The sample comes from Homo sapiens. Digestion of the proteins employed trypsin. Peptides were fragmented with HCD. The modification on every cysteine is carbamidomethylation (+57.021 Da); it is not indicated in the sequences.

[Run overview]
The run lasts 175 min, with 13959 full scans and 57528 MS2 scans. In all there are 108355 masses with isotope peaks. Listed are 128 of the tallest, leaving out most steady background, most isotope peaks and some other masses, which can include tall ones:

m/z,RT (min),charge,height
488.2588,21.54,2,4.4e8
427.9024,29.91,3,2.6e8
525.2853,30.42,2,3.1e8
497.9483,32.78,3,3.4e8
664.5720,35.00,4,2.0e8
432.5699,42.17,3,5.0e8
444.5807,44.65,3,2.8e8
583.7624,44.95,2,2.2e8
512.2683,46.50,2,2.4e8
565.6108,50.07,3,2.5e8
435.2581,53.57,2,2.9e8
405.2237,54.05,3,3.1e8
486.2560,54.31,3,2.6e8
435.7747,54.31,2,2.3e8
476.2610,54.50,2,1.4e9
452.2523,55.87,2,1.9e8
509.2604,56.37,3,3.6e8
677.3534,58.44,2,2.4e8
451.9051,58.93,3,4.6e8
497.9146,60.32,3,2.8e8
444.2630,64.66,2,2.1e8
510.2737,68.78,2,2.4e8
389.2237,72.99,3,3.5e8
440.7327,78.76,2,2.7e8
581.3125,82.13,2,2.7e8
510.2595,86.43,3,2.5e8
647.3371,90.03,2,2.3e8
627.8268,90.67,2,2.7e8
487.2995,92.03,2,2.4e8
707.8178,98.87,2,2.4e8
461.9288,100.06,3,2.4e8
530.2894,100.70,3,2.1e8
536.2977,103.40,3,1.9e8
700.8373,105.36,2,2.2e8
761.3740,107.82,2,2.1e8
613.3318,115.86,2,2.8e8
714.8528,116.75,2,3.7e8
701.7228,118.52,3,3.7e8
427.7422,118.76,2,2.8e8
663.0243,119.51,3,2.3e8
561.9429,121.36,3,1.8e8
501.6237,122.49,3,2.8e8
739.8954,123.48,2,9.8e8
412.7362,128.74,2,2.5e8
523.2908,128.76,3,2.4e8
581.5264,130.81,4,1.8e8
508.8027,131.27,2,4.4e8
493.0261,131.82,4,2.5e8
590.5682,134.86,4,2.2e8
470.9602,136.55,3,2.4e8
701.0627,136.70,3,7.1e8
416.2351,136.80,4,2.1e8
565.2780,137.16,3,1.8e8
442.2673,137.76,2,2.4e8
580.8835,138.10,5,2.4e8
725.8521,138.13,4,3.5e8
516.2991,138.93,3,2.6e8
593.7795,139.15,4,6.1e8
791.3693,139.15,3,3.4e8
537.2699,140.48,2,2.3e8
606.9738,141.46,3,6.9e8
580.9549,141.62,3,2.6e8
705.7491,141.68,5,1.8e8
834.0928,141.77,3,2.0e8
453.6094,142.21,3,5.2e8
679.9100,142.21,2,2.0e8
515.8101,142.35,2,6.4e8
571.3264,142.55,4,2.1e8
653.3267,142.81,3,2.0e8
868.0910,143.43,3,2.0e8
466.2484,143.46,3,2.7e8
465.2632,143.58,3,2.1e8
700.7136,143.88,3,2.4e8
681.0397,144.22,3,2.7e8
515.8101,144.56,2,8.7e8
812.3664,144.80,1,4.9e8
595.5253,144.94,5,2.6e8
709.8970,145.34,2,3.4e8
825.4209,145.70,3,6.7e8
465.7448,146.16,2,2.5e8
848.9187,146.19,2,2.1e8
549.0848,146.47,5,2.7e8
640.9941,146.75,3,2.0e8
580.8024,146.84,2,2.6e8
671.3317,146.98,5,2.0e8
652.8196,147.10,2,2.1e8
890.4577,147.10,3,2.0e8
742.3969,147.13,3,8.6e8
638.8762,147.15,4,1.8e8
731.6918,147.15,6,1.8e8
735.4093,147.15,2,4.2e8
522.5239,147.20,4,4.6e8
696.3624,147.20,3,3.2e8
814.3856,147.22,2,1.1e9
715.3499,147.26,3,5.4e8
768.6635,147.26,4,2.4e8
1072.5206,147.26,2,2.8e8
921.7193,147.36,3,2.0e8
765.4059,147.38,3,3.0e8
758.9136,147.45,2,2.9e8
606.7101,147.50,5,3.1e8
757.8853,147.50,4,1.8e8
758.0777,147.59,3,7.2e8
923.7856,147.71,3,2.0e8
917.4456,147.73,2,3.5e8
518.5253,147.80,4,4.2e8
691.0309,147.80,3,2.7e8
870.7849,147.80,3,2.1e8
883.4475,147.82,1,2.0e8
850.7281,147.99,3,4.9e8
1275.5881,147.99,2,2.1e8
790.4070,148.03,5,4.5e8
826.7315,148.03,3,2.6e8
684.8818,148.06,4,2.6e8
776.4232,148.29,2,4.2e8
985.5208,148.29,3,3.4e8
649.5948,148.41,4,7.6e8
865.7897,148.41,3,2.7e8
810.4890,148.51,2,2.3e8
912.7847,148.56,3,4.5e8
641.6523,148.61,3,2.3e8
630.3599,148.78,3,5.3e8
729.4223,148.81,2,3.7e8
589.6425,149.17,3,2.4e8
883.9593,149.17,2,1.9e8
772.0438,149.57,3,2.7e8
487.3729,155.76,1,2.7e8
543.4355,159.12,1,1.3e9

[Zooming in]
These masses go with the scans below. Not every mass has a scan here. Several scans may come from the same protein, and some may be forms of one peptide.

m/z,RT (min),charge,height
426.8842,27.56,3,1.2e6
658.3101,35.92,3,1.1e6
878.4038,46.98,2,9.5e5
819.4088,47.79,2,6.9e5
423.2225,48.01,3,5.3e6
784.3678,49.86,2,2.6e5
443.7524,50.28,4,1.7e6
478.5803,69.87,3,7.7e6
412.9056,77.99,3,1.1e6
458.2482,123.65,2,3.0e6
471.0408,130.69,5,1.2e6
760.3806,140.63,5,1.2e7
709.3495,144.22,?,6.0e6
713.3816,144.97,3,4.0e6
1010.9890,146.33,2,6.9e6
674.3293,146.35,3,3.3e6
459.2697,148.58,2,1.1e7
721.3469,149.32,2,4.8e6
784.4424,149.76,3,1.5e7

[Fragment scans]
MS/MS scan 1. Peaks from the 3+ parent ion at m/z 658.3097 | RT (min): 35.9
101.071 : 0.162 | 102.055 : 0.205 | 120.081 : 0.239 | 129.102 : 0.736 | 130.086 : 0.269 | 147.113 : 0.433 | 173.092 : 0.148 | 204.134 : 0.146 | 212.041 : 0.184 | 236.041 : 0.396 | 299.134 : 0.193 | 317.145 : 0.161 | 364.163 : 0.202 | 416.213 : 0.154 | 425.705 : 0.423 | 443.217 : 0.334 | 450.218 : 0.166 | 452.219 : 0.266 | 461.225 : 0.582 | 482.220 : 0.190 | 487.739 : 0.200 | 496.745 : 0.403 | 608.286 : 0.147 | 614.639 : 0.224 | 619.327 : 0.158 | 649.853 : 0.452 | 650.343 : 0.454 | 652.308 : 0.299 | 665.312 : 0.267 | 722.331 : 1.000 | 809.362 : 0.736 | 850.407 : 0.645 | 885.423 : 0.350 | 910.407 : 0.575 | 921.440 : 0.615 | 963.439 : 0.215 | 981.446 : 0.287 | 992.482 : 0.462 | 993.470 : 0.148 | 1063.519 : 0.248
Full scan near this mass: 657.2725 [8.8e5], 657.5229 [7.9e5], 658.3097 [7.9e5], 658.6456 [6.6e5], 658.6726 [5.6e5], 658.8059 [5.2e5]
Matched peaks:
y1 +K	147.11
y4 +SSE	450.22
y6 +SA	608.29
y7 +G	665.31
y8 +G	722.33
y9 +S	809.36
y10 +T	910.41
y11 +A	981.45
b8	850.41
b8²⁺	425.71
b9 +A	921.44
b9²⁺	461.23
b10 +A	992.48
b10²⁺	496.75
b11 +A	1063.52
y1-H2O	129.10
y1-NH3	130.09
y3-H2O²⁺	173.09
y11-H2O	963.44
y11-H2O²⁺	482.22
b9-H2O²⁺	452.22
b10-H2O²⁺	487.74
precursor-H2O³⁺	652.31
internal ATSG	317.15
E immonium	102.06
F immonium	120.08
Best candidate: SVRGTSFDAAATSGGSASSEK
Certainty: confident, 99%
Alternative assignments: nothing close

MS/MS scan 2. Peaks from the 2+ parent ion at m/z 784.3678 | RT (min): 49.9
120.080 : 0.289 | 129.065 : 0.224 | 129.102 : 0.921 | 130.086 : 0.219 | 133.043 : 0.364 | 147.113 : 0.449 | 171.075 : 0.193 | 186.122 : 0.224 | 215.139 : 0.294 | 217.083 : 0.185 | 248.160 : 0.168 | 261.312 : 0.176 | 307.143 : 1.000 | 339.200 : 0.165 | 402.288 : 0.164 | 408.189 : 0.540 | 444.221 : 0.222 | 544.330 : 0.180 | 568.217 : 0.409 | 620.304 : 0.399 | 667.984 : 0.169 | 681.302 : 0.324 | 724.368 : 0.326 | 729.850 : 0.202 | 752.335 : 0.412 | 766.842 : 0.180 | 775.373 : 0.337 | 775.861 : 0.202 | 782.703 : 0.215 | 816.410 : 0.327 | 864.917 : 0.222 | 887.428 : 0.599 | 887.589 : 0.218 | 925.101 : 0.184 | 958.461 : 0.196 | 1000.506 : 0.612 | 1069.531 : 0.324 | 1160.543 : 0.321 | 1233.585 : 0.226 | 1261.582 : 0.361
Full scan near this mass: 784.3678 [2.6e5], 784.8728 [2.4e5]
Matched peaks:
y1 +K	147.11
y2 +C	307.14
y3 +T	408.19
y4 +C	568.22
y5 +L	681.30
y6 +A	752.34
y10²⁺	620.30
b7	816.41
b8 +A	887.43
b8²⁺	444.22
b9 +L	1000.51
b10 +C	1160.54
b11 +T	1261.58
y1-H2O	129.10
y1-NH3	130.09
precursor-H2O²⁺	775.37
precursor-NH3²⁺	775.86
C(cam) immonium	133.04
Best candidate: AQETRMVALCTCK
Certainty: probable, 90%
Alternative assignments: nothing close

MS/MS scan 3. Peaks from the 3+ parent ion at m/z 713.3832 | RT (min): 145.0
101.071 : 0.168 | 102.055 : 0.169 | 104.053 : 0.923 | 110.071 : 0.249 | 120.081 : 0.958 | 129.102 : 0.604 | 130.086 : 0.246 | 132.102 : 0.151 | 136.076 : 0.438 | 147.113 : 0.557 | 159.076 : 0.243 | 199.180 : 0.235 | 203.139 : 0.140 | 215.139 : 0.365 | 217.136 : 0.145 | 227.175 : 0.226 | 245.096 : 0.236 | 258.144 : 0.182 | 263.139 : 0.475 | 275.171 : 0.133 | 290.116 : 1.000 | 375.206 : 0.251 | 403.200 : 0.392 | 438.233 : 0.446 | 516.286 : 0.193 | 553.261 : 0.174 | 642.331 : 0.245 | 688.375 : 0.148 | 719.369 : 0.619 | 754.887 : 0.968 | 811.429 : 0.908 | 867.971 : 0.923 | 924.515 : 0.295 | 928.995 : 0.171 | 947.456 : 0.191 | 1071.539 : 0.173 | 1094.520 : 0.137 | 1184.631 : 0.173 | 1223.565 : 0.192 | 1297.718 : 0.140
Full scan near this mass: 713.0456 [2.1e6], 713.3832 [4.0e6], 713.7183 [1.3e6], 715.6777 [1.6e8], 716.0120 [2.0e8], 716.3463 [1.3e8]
Matched peaks:
y1 +K	147.11
y2 +Q	275.17
y3 +Y	438.23
y4 +D	553.26
y13²⁺	719.37
y14²⁺ +A	754.89
y15²⁺ +L	811.43
y16²⁺ +L	867.97
y17²⁺ +I	924.52
b2 +TG	159.08
b3 +M	290.12
b4 +I	403.20
b5 +L	516.29
y1-H2O	129.10
y1-NH3	130.09
y2-NH3	258.14
a4	375.21
internal IL-CO	199.18
internal IT	215.14
internal IL	227.18
Q immonium	101.07
E immonium	102.06
M immonium	104.05
Y immonium	136.08
Best candidate: TGMILLAGEITSRAAVDYQK with an M+1 precursor
Certainty: confident, 99%
Alternative assignments: nothing close

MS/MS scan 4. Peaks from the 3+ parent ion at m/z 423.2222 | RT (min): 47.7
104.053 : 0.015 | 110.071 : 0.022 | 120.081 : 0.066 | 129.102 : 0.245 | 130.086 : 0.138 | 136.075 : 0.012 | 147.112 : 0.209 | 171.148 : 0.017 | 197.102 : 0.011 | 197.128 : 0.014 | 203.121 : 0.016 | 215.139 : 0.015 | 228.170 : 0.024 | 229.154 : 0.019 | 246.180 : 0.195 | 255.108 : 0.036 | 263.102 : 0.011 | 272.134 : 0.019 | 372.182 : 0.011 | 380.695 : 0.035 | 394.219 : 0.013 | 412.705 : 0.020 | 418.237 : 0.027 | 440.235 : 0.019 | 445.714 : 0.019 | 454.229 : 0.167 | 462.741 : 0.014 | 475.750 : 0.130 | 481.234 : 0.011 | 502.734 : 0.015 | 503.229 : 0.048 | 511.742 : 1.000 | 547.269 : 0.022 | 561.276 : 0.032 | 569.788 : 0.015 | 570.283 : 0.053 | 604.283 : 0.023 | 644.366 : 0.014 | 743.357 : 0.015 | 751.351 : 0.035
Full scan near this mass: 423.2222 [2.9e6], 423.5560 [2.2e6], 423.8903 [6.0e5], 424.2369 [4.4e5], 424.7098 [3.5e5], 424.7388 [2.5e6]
Matched peaks:
y1 +K	147.11
y2 +V	246.18
b2 +DR	272.13
b5 +FQG	604.28
b6²⁺ +R	380.70
b7²⁺ +F	454.23
b8²⁺ +D	511.74
b9²⁺ +V	561.28
y1-H2O	129.10
y1-NH3	130.09
y2-H2O	228.17
y2-NH3	229.15
b2-NH3	255.11
b6-NH3	743.36
b6-NH3²⁺	372.18
b7-NH3²⁺	445.71
b8-H2O²⁺	502.73
b8-NH3²⁺	503.23
internal FD	263.10
F immonium	120.08
Best candidate: DRFQGRFDVK
Certainty: confident, 99%
Alternative assignments: nothing close

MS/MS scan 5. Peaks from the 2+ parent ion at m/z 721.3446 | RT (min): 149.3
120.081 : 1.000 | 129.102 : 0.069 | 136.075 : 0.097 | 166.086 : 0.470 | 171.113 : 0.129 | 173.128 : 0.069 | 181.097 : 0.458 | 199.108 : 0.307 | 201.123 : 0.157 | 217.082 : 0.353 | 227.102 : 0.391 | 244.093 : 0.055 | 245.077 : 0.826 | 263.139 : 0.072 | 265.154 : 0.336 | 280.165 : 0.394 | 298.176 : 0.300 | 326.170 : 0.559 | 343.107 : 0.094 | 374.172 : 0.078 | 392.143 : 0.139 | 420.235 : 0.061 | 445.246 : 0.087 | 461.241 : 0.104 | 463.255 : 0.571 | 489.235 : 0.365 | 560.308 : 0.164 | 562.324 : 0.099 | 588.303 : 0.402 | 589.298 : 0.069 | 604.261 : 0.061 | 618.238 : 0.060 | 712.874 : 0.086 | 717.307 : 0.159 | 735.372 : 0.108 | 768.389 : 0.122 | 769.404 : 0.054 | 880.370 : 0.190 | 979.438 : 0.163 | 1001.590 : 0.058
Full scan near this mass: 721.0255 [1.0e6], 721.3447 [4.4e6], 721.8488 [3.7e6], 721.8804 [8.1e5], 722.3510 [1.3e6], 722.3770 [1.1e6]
Matched peaks:
y1 +F	166.09
y2 +V	265.15
y4 +PT	463.26
y5 +V	562.32
b2 +DE	245.08
b3 +F	392.14
b5 +PE	618.24
b6 +V	717.31
b7 +Y	880.37
b8 +V	979.44
y4-H2O	445.25
a2	217.08
internal PT-CO	171.11
internal TV-CO	173.13
internal PT-H2O	181.10
internal PT	199.11
internal TV	201.12
internal PE	227.10
internal VY	263.14
internal VPT-H2O	280.17
internal VPT	298.18
internal PEV	326.17
internal EFP	374.17
internal YVPT	461.24
internal PEVY	489.24
internal PEVYV	588.30
F immonium	120.08
Y immonium	136.08
Best candidate: DEFPEVYVPTVF
Certainty: confident, 99%
Alternative assignments: nothing close

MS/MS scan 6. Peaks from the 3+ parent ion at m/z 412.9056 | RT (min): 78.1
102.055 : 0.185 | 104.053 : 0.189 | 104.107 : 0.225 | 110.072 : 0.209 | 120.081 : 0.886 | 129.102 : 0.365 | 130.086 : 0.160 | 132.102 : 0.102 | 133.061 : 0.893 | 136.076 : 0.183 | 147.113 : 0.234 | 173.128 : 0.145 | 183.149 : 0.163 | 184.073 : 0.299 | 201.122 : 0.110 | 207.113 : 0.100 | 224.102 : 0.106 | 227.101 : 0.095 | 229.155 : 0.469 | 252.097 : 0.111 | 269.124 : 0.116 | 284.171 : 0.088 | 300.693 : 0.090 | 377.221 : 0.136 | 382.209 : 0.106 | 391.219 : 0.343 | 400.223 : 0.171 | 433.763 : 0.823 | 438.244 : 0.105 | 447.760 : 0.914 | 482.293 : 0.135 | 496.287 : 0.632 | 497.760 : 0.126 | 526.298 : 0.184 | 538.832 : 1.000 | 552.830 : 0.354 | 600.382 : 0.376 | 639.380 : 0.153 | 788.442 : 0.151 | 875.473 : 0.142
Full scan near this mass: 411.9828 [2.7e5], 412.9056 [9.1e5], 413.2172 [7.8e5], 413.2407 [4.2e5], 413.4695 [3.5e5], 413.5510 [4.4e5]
Matched peaks:
y1 +N	133.06
b6²⁺	391.22
b7²⁺ +I	447.76
b8²⁺ +P	496.29
b9²⁺ +I	552.83
b2-NH3	269.12
b6-H2O²⁺	382.21
E immonium	102.06
Best candidate: REERPLIPIN
Certainty: probable, 90%
Alternative assignments: nothing close

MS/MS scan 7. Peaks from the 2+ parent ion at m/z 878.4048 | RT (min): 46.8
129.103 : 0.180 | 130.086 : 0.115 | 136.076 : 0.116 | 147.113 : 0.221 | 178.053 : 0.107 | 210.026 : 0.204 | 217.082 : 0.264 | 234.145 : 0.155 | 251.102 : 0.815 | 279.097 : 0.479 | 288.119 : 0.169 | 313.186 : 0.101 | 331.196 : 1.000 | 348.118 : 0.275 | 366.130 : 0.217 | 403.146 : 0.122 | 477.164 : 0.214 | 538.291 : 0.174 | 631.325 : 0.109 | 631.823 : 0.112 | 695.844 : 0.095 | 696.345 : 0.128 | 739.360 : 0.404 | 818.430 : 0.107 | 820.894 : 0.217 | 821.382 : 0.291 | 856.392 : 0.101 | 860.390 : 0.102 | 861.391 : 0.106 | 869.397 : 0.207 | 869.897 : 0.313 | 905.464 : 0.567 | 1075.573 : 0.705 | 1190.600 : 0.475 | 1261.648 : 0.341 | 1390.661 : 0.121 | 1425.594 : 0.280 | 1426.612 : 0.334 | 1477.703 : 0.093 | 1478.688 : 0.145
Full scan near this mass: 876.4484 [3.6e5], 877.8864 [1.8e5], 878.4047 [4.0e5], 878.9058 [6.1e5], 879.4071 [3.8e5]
Matched peaks:
y1 +K	147.11
y2 +S	234.15
y3 +P	331.20
y7	818.43
y8 +S	905.46
y10 +GL	1075.57
y10²⁺	538.29
y11 +D	1190.60
y12 +A	1261.65
y12²⁺	631.33
y13 +E	1390.66
y13²⁺	695.84
y14 +S	1477.70
y14²⁺	739.36
y15²⁺ +Y	820.89
b2 +DY	279.10
b3 +S	366.13
b13	1425.59
y1-H2O	129.10
y1-NH3	130.09
y3-H2O	313.19
b3-H2O	348.12
b4-H2O	477.16
a2	251.10
precursor-H2O²⁺	869.40
precursor-NH3²⁺	869.90
internal SE	217.08
internal SEA	288.12
internal SEAD	403.15
Y immonium	136.08
y12²⁺ iso1	631.82
y13²⁺ iso1	696.35
Best candidate: DYSEADGLSERTTPSK
Certainty: confident, 99%
Alternative assignments: nothing close

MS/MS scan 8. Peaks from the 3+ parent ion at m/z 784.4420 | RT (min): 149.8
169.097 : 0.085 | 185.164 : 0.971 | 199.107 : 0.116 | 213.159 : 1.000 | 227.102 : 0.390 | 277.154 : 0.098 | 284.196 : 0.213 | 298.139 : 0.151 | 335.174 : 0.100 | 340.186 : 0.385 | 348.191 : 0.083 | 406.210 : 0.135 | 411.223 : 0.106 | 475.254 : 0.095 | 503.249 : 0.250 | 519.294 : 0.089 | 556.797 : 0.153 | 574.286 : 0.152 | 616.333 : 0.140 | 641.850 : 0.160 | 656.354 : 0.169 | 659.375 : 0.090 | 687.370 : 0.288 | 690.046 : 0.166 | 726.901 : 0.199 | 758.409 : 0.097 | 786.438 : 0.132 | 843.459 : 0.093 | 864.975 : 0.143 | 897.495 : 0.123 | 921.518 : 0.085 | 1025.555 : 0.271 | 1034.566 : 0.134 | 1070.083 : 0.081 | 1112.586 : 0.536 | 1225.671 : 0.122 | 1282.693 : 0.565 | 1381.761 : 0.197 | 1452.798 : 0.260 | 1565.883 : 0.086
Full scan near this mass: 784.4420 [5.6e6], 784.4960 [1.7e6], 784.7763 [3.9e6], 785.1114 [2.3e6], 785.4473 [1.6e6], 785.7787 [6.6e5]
Matched peaks:
y3 +GMK	335.17
y4 +A	406.21
y5 +L	519.29
y6 +H	656.35
y8 +IQ	897.50
y10 +GA	1025.56
y11 +S	1112.59
y11²⁺	556.80
y12 +I	1225.67
y13 +G	1282.69
y13²⁺	641.85
y14 +V	1381.76
y15 +A	1452.80
y15²⁺	726.90
y16 +I	1565.88
y17²⁺ +Y	864.98
y18²⁺ +L	921.52
y20²⁺ +PE	1034.57
y20³⁺	690.05
y21²⁺ +A	1070.08
b2 +IV	213.16
b3 +A	284.20
b7	786.44
a2	185.16
internal AP	169.10
internal PE-CO	199.11
internal PE	227.10
internal LY	277.15
internal APE	298.14
internal PEL	340.19
internal YIA	348.19
internal APEL	411.22
internal PELY	503.25
internal PELYI	616.33
internal PELYIA	687.37
Best candidate: IVAPELYIAVGISGAIQHLAGMK
Certainty: confident, 99%
Alternative assignments: nothing close

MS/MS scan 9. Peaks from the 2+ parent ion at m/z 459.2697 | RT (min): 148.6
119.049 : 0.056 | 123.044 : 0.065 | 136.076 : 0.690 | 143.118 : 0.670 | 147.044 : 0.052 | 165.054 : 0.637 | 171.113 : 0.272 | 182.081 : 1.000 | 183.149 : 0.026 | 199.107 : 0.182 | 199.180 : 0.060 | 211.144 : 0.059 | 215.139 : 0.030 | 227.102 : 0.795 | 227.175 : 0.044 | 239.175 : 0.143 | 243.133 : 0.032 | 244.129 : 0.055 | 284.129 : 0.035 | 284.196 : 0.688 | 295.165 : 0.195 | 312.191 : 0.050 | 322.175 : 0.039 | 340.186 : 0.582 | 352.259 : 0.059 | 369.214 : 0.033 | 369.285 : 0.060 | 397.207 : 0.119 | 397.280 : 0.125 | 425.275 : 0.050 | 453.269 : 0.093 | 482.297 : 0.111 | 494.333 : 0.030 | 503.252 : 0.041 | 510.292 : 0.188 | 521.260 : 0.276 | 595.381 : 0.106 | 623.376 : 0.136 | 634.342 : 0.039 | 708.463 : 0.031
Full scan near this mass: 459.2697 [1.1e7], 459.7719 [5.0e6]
Matched peaks: none made
Best candidate: no peptide assigned

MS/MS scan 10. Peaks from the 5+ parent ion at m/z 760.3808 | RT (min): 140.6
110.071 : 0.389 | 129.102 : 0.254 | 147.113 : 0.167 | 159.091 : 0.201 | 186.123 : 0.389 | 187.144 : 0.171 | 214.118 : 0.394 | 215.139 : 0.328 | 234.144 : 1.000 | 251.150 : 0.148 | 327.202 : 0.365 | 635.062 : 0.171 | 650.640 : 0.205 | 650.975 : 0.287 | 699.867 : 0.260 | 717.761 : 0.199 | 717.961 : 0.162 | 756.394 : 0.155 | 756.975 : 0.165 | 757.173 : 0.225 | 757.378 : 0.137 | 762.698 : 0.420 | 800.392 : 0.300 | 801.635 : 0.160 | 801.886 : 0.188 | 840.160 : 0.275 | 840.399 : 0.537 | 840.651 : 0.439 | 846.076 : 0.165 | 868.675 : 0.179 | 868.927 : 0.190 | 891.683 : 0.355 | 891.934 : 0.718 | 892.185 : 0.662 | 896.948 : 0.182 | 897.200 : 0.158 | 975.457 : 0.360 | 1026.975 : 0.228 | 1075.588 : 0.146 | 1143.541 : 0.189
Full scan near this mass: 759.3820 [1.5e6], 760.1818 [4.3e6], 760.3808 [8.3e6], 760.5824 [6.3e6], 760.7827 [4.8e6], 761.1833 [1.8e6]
Matched peaks:
y1 +K	147.11
y2 +S	234.14
y21²⁺	1143.54
y21³⁺	762.70
y22³⁺ +I	800.39
y23³⁺ +H	846.08
b2 +NV	214.12
b3 +L	327.20
b10	1075.59
b12²⁺ +WH	699.87
y1-H2O	129.10
a2	186.12
H immonium	110.07
W immonium	159.09
Best candidate: NVLLHQAGEIWHISASPADRGVLTTCYNRTSDSK with an M+1 precursor
Certainty: possible, 60%
Alternative assignments: nothing close

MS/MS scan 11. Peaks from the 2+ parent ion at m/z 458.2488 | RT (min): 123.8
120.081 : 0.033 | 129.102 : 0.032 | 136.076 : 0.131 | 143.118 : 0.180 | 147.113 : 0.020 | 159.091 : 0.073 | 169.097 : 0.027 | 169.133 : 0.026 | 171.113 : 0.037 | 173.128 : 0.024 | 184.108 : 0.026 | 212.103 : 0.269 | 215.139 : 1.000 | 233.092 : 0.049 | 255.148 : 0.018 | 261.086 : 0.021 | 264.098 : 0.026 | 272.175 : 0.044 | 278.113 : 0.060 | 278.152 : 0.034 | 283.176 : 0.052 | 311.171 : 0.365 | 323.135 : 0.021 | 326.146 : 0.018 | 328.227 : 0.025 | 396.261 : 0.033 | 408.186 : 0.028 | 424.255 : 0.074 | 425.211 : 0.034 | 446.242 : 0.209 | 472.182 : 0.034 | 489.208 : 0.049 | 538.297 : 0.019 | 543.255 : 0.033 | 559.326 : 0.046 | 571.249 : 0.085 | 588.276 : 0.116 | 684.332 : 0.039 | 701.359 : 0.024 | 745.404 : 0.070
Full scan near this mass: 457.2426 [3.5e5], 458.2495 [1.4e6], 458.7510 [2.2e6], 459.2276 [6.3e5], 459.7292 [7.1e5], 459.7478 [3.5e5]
Matched peaks:
y2 +PV	215.14
b2 +YN	278.11
b4 +PN	489.21
b5 +V	588.28
b6 +L	701.36
b2-NH3	261.09
b4-NH3	472.18
b5-NH3	571.25
b6-NH3	684.33
internal NP-CO	184.11
internal NP	212.10
internal PNV	311.17
internal NPN	326.15
internal PNVL	424.26
internal NPNV	425.21
Y immonium	136.08
Best candidate: YNPNVLPV
Certainty: confident, 98%
Alternative assignments: nothing close

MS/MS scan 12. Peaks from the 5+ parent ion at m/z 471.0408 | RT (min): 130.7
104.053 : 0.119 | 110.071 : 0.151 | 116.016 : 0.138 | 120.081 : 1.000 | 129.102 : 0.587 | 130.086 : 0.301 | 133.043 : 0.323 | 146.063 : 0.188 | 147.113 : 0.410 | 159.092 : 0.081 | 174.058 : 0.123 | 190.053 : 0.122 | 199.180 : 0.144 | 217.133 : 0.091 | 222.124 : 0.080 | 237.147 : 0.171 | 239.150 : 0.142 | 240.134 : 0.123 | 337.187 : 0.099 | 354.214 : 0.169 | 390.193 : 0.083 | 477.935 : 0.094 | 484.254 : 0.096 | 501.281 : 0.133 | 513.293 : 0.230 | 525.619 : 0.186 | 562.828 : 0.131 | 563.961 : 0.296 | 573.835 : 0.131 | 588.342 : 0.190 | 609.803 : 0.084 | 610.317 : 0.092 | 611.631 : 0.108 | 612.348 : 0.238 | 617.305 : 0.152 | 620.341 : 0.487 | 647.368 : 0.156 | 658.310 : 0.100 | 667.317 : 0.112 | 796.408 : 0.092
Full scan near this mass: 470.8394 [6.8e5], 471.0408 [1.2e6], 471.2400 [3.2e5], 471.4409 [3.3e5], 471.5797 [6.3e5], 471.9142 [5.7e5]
Matched peaks:
y1 +K	147.11
y10²⁺	573.84
y11²⁺ +F	647.37
y14³⁺ +GSH	525.62
y15³⁺ +D	563.96
y16³⁺ +C	617.31
b3 +KQP	354.21
b4 +F	501.28
y1-H2O	129.10
y1-NH3	130.09
b2-H2O	239.15
b2-NH3	240.13
b2-H2O²⁺	120.08
b3-NH3	337.19
b4-NH3	484.25
H immonium	110.07
C(cam) immonium	133.04
Best candidate: KQPFCDGSHFFQRTGLSPLK with an M+1 precursor
Certainty: probable, 90%
Alternative assignments: nothing close

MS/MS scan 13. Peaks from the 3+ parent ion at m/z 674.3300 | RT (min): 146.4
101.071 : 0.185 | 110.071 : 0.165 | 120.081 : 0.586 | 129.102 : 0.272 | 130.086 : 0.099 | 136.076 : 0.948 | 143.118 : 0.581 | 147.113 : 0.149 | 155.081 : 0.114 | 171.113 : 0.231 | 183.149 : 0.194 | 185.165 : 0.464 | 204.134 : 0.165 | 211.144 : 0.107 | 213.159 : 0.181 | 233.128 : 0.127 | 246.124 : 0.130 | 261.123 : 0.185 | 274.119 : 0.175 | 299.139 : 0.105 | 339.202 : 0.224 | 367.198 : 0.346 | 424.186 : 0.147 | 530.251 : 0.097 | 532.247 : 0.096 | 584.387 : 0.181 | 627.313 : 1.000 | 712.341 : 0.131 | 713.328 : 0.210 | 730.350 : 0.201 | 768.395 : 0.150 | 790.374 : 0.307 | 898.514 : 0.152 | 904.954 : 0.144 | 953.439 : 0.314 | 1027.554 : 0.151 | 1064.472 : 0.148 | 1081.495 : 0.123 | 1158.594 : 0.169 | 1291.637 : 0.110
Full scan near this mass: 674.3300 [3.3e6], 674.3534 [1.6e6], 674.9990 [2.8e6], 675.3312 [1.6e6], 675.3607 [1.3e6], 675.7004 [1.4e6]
Matched peaks:
y1 +K	147.11
y2 +G	204.13
y3 +Y	367.20
y5 +PY	627.31
y6 +Y	790.37
y7 +Y	953.44
y8 +Q	1081.50
y10 +PL	1291.64
b2 +GL	171.11
b8	730.35
y1-H2O	129.10
y1-NH3	130.09
y8-NH3	1064.47
b8-H2O	712.34
b8-NH3	713.33
a2	143.12
internal PG	155.08
internal PL-CO	183.15
internal PL	211.14
internal YP-CO	233.13
internal YP	261.12
internal PLQ	339.20
internal YYP	424.19
Q immonium	101.07
F immonium	120.08
Y immonium	136.08
Best candidate: GLGNSPGFPLQYYPYYGK
Certainty: confident, 99%
Alternative assignments: nothing close

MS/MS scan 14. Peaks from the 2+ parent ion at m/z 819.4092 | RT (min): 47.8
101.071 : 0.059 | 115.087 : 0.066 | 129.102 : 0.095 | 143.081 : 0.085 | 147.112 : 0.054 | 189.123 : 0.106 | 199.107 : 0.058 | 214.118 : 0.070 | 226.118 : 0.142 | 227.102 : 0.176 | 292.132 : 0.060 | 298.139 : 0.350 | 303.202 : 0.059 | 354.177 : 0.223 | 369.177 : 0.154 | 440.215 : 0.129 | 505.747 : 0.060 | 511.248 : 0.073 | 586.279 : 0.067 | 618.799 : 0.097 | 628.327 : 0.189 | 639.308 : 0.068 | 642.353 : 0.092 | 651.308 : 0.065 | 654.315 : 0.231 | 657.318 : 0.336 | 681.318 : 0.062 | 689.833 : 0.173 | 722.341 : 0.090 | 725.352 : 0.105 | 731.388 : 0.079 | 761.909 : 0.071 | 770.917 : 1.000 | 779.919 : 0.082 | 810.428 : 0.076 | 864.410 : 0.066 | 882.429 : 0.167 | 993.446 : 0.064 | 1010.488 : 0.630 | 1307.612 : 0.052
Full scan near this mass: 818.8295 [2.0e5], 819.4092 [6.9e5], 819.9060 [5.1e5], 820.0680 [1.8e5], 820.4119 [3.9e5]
Matched peaks:
y2 +AV	189.12
y7	628.33
b5	586.28
b6 +A	657.32
b8 +PQ	882.43
b9 +Q	1010.49
b9²⁺	505.75
b11²⁺ +PE	618.80
b12 +A	1307.61
b12²⁺	654.32
b13²⁺ +A	689.83
b14²⁺ +A	725.35
b4-NH3	440.22
b6-H2O	639.31
b8-H2O	864.41
b13-NH3²⁺	681.32
internal AA-CO	115.09
internal AA	143.08
internal PE-CO	199.11
internal AAA	214.12
internal PQ	226.12
internal PE	227.10
internal EAP	298.14
internal PQQ	354.18
internal PEAA	369.18
internal PEAAAA	511.25
internal PQQPEA	651.31
Q immonium	101.07
Best candidate: KAQEEAPQQPEAAAAV
Certainty: confident, 99%
Alternative assignments: nothing close

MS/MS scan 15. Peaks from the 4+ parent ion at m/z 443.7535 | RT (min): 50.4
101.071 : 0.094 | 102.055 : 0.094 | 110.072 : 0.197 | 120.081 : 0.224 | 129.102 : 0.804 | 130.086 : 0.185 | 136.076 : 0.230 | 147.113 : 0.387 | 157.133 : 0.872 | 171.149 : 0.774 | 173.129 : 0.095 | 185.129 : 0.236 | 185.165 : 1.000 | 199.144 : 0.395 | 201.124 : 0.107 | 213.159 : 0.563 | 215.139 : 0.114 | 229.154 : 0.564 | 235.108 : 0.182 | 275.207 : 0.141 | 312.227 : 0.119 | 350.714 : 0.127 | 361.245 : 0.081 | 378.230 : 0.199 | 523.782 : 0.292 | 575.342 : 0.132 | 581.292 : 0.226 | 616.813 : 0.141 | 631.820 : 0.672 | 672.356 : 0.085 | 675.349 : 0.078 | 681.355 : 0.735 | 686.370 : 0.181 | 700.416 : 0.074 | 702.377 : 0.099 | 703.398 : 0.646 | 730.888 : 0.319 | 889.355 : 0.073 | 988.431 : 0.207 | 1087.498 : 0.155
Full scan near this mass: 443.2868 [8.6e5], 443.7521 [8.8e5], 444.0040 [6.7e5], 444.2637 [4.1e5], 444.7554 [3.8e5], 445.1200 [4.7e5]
Matched peaks:
y1 +K	147.11
y2 +K	275.21
y9²⁺	523.78
y10²⁺ +D	581.29
y11²⁺ +T	631.82
y12²⁺ +V	681.36
y13²⁺ +V	730.89
b2 +VL	213.16
b3 +V	312.23
y1-H2O	129.10
y1-NH3	130.09
a2	185.17
Q immonium	101.07
E immonium	102.06
Best candidate: VLVVVTDGRSQDEVKK
Certainty: confident, 99%
Alternative assignments: nothing close

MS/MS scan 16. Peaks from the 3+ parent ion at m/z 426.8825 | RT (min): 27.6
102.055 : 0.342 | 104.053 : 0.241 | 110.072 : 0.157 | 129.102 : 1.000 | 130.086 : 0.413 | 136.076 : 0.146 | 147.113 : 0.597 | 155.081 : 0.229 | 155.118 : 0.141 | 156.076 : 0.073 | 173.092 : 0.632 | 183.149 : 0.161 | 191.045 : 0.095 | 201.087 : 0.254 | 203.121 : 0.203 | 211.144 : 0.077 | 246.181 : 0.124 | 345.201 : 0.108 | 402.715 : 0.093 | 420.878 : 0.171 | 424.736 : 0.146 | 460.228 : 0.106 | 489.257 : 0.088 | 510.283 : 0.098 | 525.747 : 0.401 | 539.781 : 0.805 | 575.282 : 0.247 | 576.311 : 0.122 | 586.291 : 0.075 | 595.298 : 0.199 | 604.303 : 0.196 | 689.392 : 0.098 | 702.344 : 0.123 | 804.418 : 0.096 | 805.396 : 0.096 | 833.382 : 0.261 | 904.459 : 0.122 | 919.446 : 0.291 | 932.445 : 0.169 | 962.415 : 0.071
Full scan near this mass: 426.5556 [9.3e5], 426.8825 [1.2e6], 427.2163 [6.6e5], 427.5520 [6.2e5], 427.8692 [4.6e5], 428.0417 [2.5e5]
Matched peaks:
y1 +K	147.11
y2 +V	246.18
y7²⁺	424.74
y8²⁺ +E	489.26
y9²⁺ +T	539.78
y10²⁺ +E	604.30
b2 +AE	201.09
y1-H2O	129.10
y1-NH3	130.09
y10-H2O²⁺	595.30
a2	173.09
precursor-H2O³⁺	420.88
E immonium	102.06
M immonium	104.05
Best candidate: AETEERVSMVK
Certainty: confident, 99%
Alternative assignments: nothing close
Apparently also in the isolation window: KVMDDLDRASK, 3+, precursor 426.56. Ions: y5 576.31, y6 689.39, b6 702.34, y7 804.42, y8 919.45

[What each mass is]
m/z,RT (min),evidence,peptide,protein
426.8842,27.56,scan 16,AETEERVSMVK,FAM171B
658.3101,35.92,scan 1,SVRGTSFDAAATSGGSASSEK,ETFA
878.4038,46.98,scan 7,DYSEADGLSERTTPSK,EPB41L1
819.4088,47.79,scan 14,KAQEEAPQQPEAAAAV,EPB41L1
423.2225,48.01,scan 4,DRFQGRFDVK,ATP1B1
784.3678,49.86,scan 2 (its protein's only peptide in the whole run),AQETRMVALCTCK,CISD3 (rests on one peptide)
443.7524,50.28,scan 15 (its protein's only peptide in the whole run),VLVVVTDGRSQDEVKK,COL12A1 (rests on one peptide)
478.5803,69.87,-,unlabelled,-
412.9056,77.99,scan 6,REERPLIPIN,FAM171B
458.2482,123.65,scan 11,YNPNVLPV,ATP1B1
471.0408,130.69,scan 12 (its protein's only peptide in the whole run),KQPFCDGSHFFQRTGLSPLK with an M+1 precursor,CISD3 (rests on one peptide)
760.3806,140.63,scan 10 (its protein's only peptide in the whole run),NVLLHQAGEIWHISASPADRGVLTTCYNRTSDSK with an M+1 precursor (uncertain),"EIPR1, if the peptide is right (rests on one peptide)"
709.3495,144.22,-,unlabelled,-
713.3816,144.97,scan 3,TGMILLAGEITSRAAVDYQK with an M+1 precursor,MAT2A
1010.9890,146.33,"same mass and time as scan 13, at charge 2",GLGNSPGFPLQYYPYYGK,ATP1B1
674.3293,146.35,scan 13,GLGNSPGFPLQYYPYYGK,ATP1B1
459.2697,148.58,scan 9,unlabelled,-
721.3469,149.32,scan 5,DEFPEVYVPTVF,RHOB
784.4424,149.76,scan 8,IVAPELYIAVGISGAIQHLAGMK,ETFA

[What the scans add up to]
- Scans 1 and 8: 2 peptides of Electron transfer flavoprotein subunit alpha, mitochondrial (ETFA, P13804). These scans cover residues 167-187 and 269-291 of its 333 residues.
- Scans 2 and 12: 2 peptides of CDGSH iron-sulfur domain-containing protein 3, mitochondrial (CISD3, P0C7P0). These scans cover residues 67-86 and 89-101 of its 127 residues.
- Scans 4, 11 and 13: 3 peptides of Sodium/potassium-transporting ATPase subunit beta-1 (ATP1B1, P05026). These scans cover residues 204-211, 231-248 and 289-298 of its 303 residues.
- Scans 6 and 16: 2 peptides of Protein FAM171B (FAM171B, Q6P995). These scans cover residues 445-455 and 817-826 of its 826 residues.
- Scans 7 and 14: 2 peptides of Band 4.1-like protein 1 (EPB41L1, Q9H4G0). These scans cover residues 13-28 and 67-82 of its 881 residues.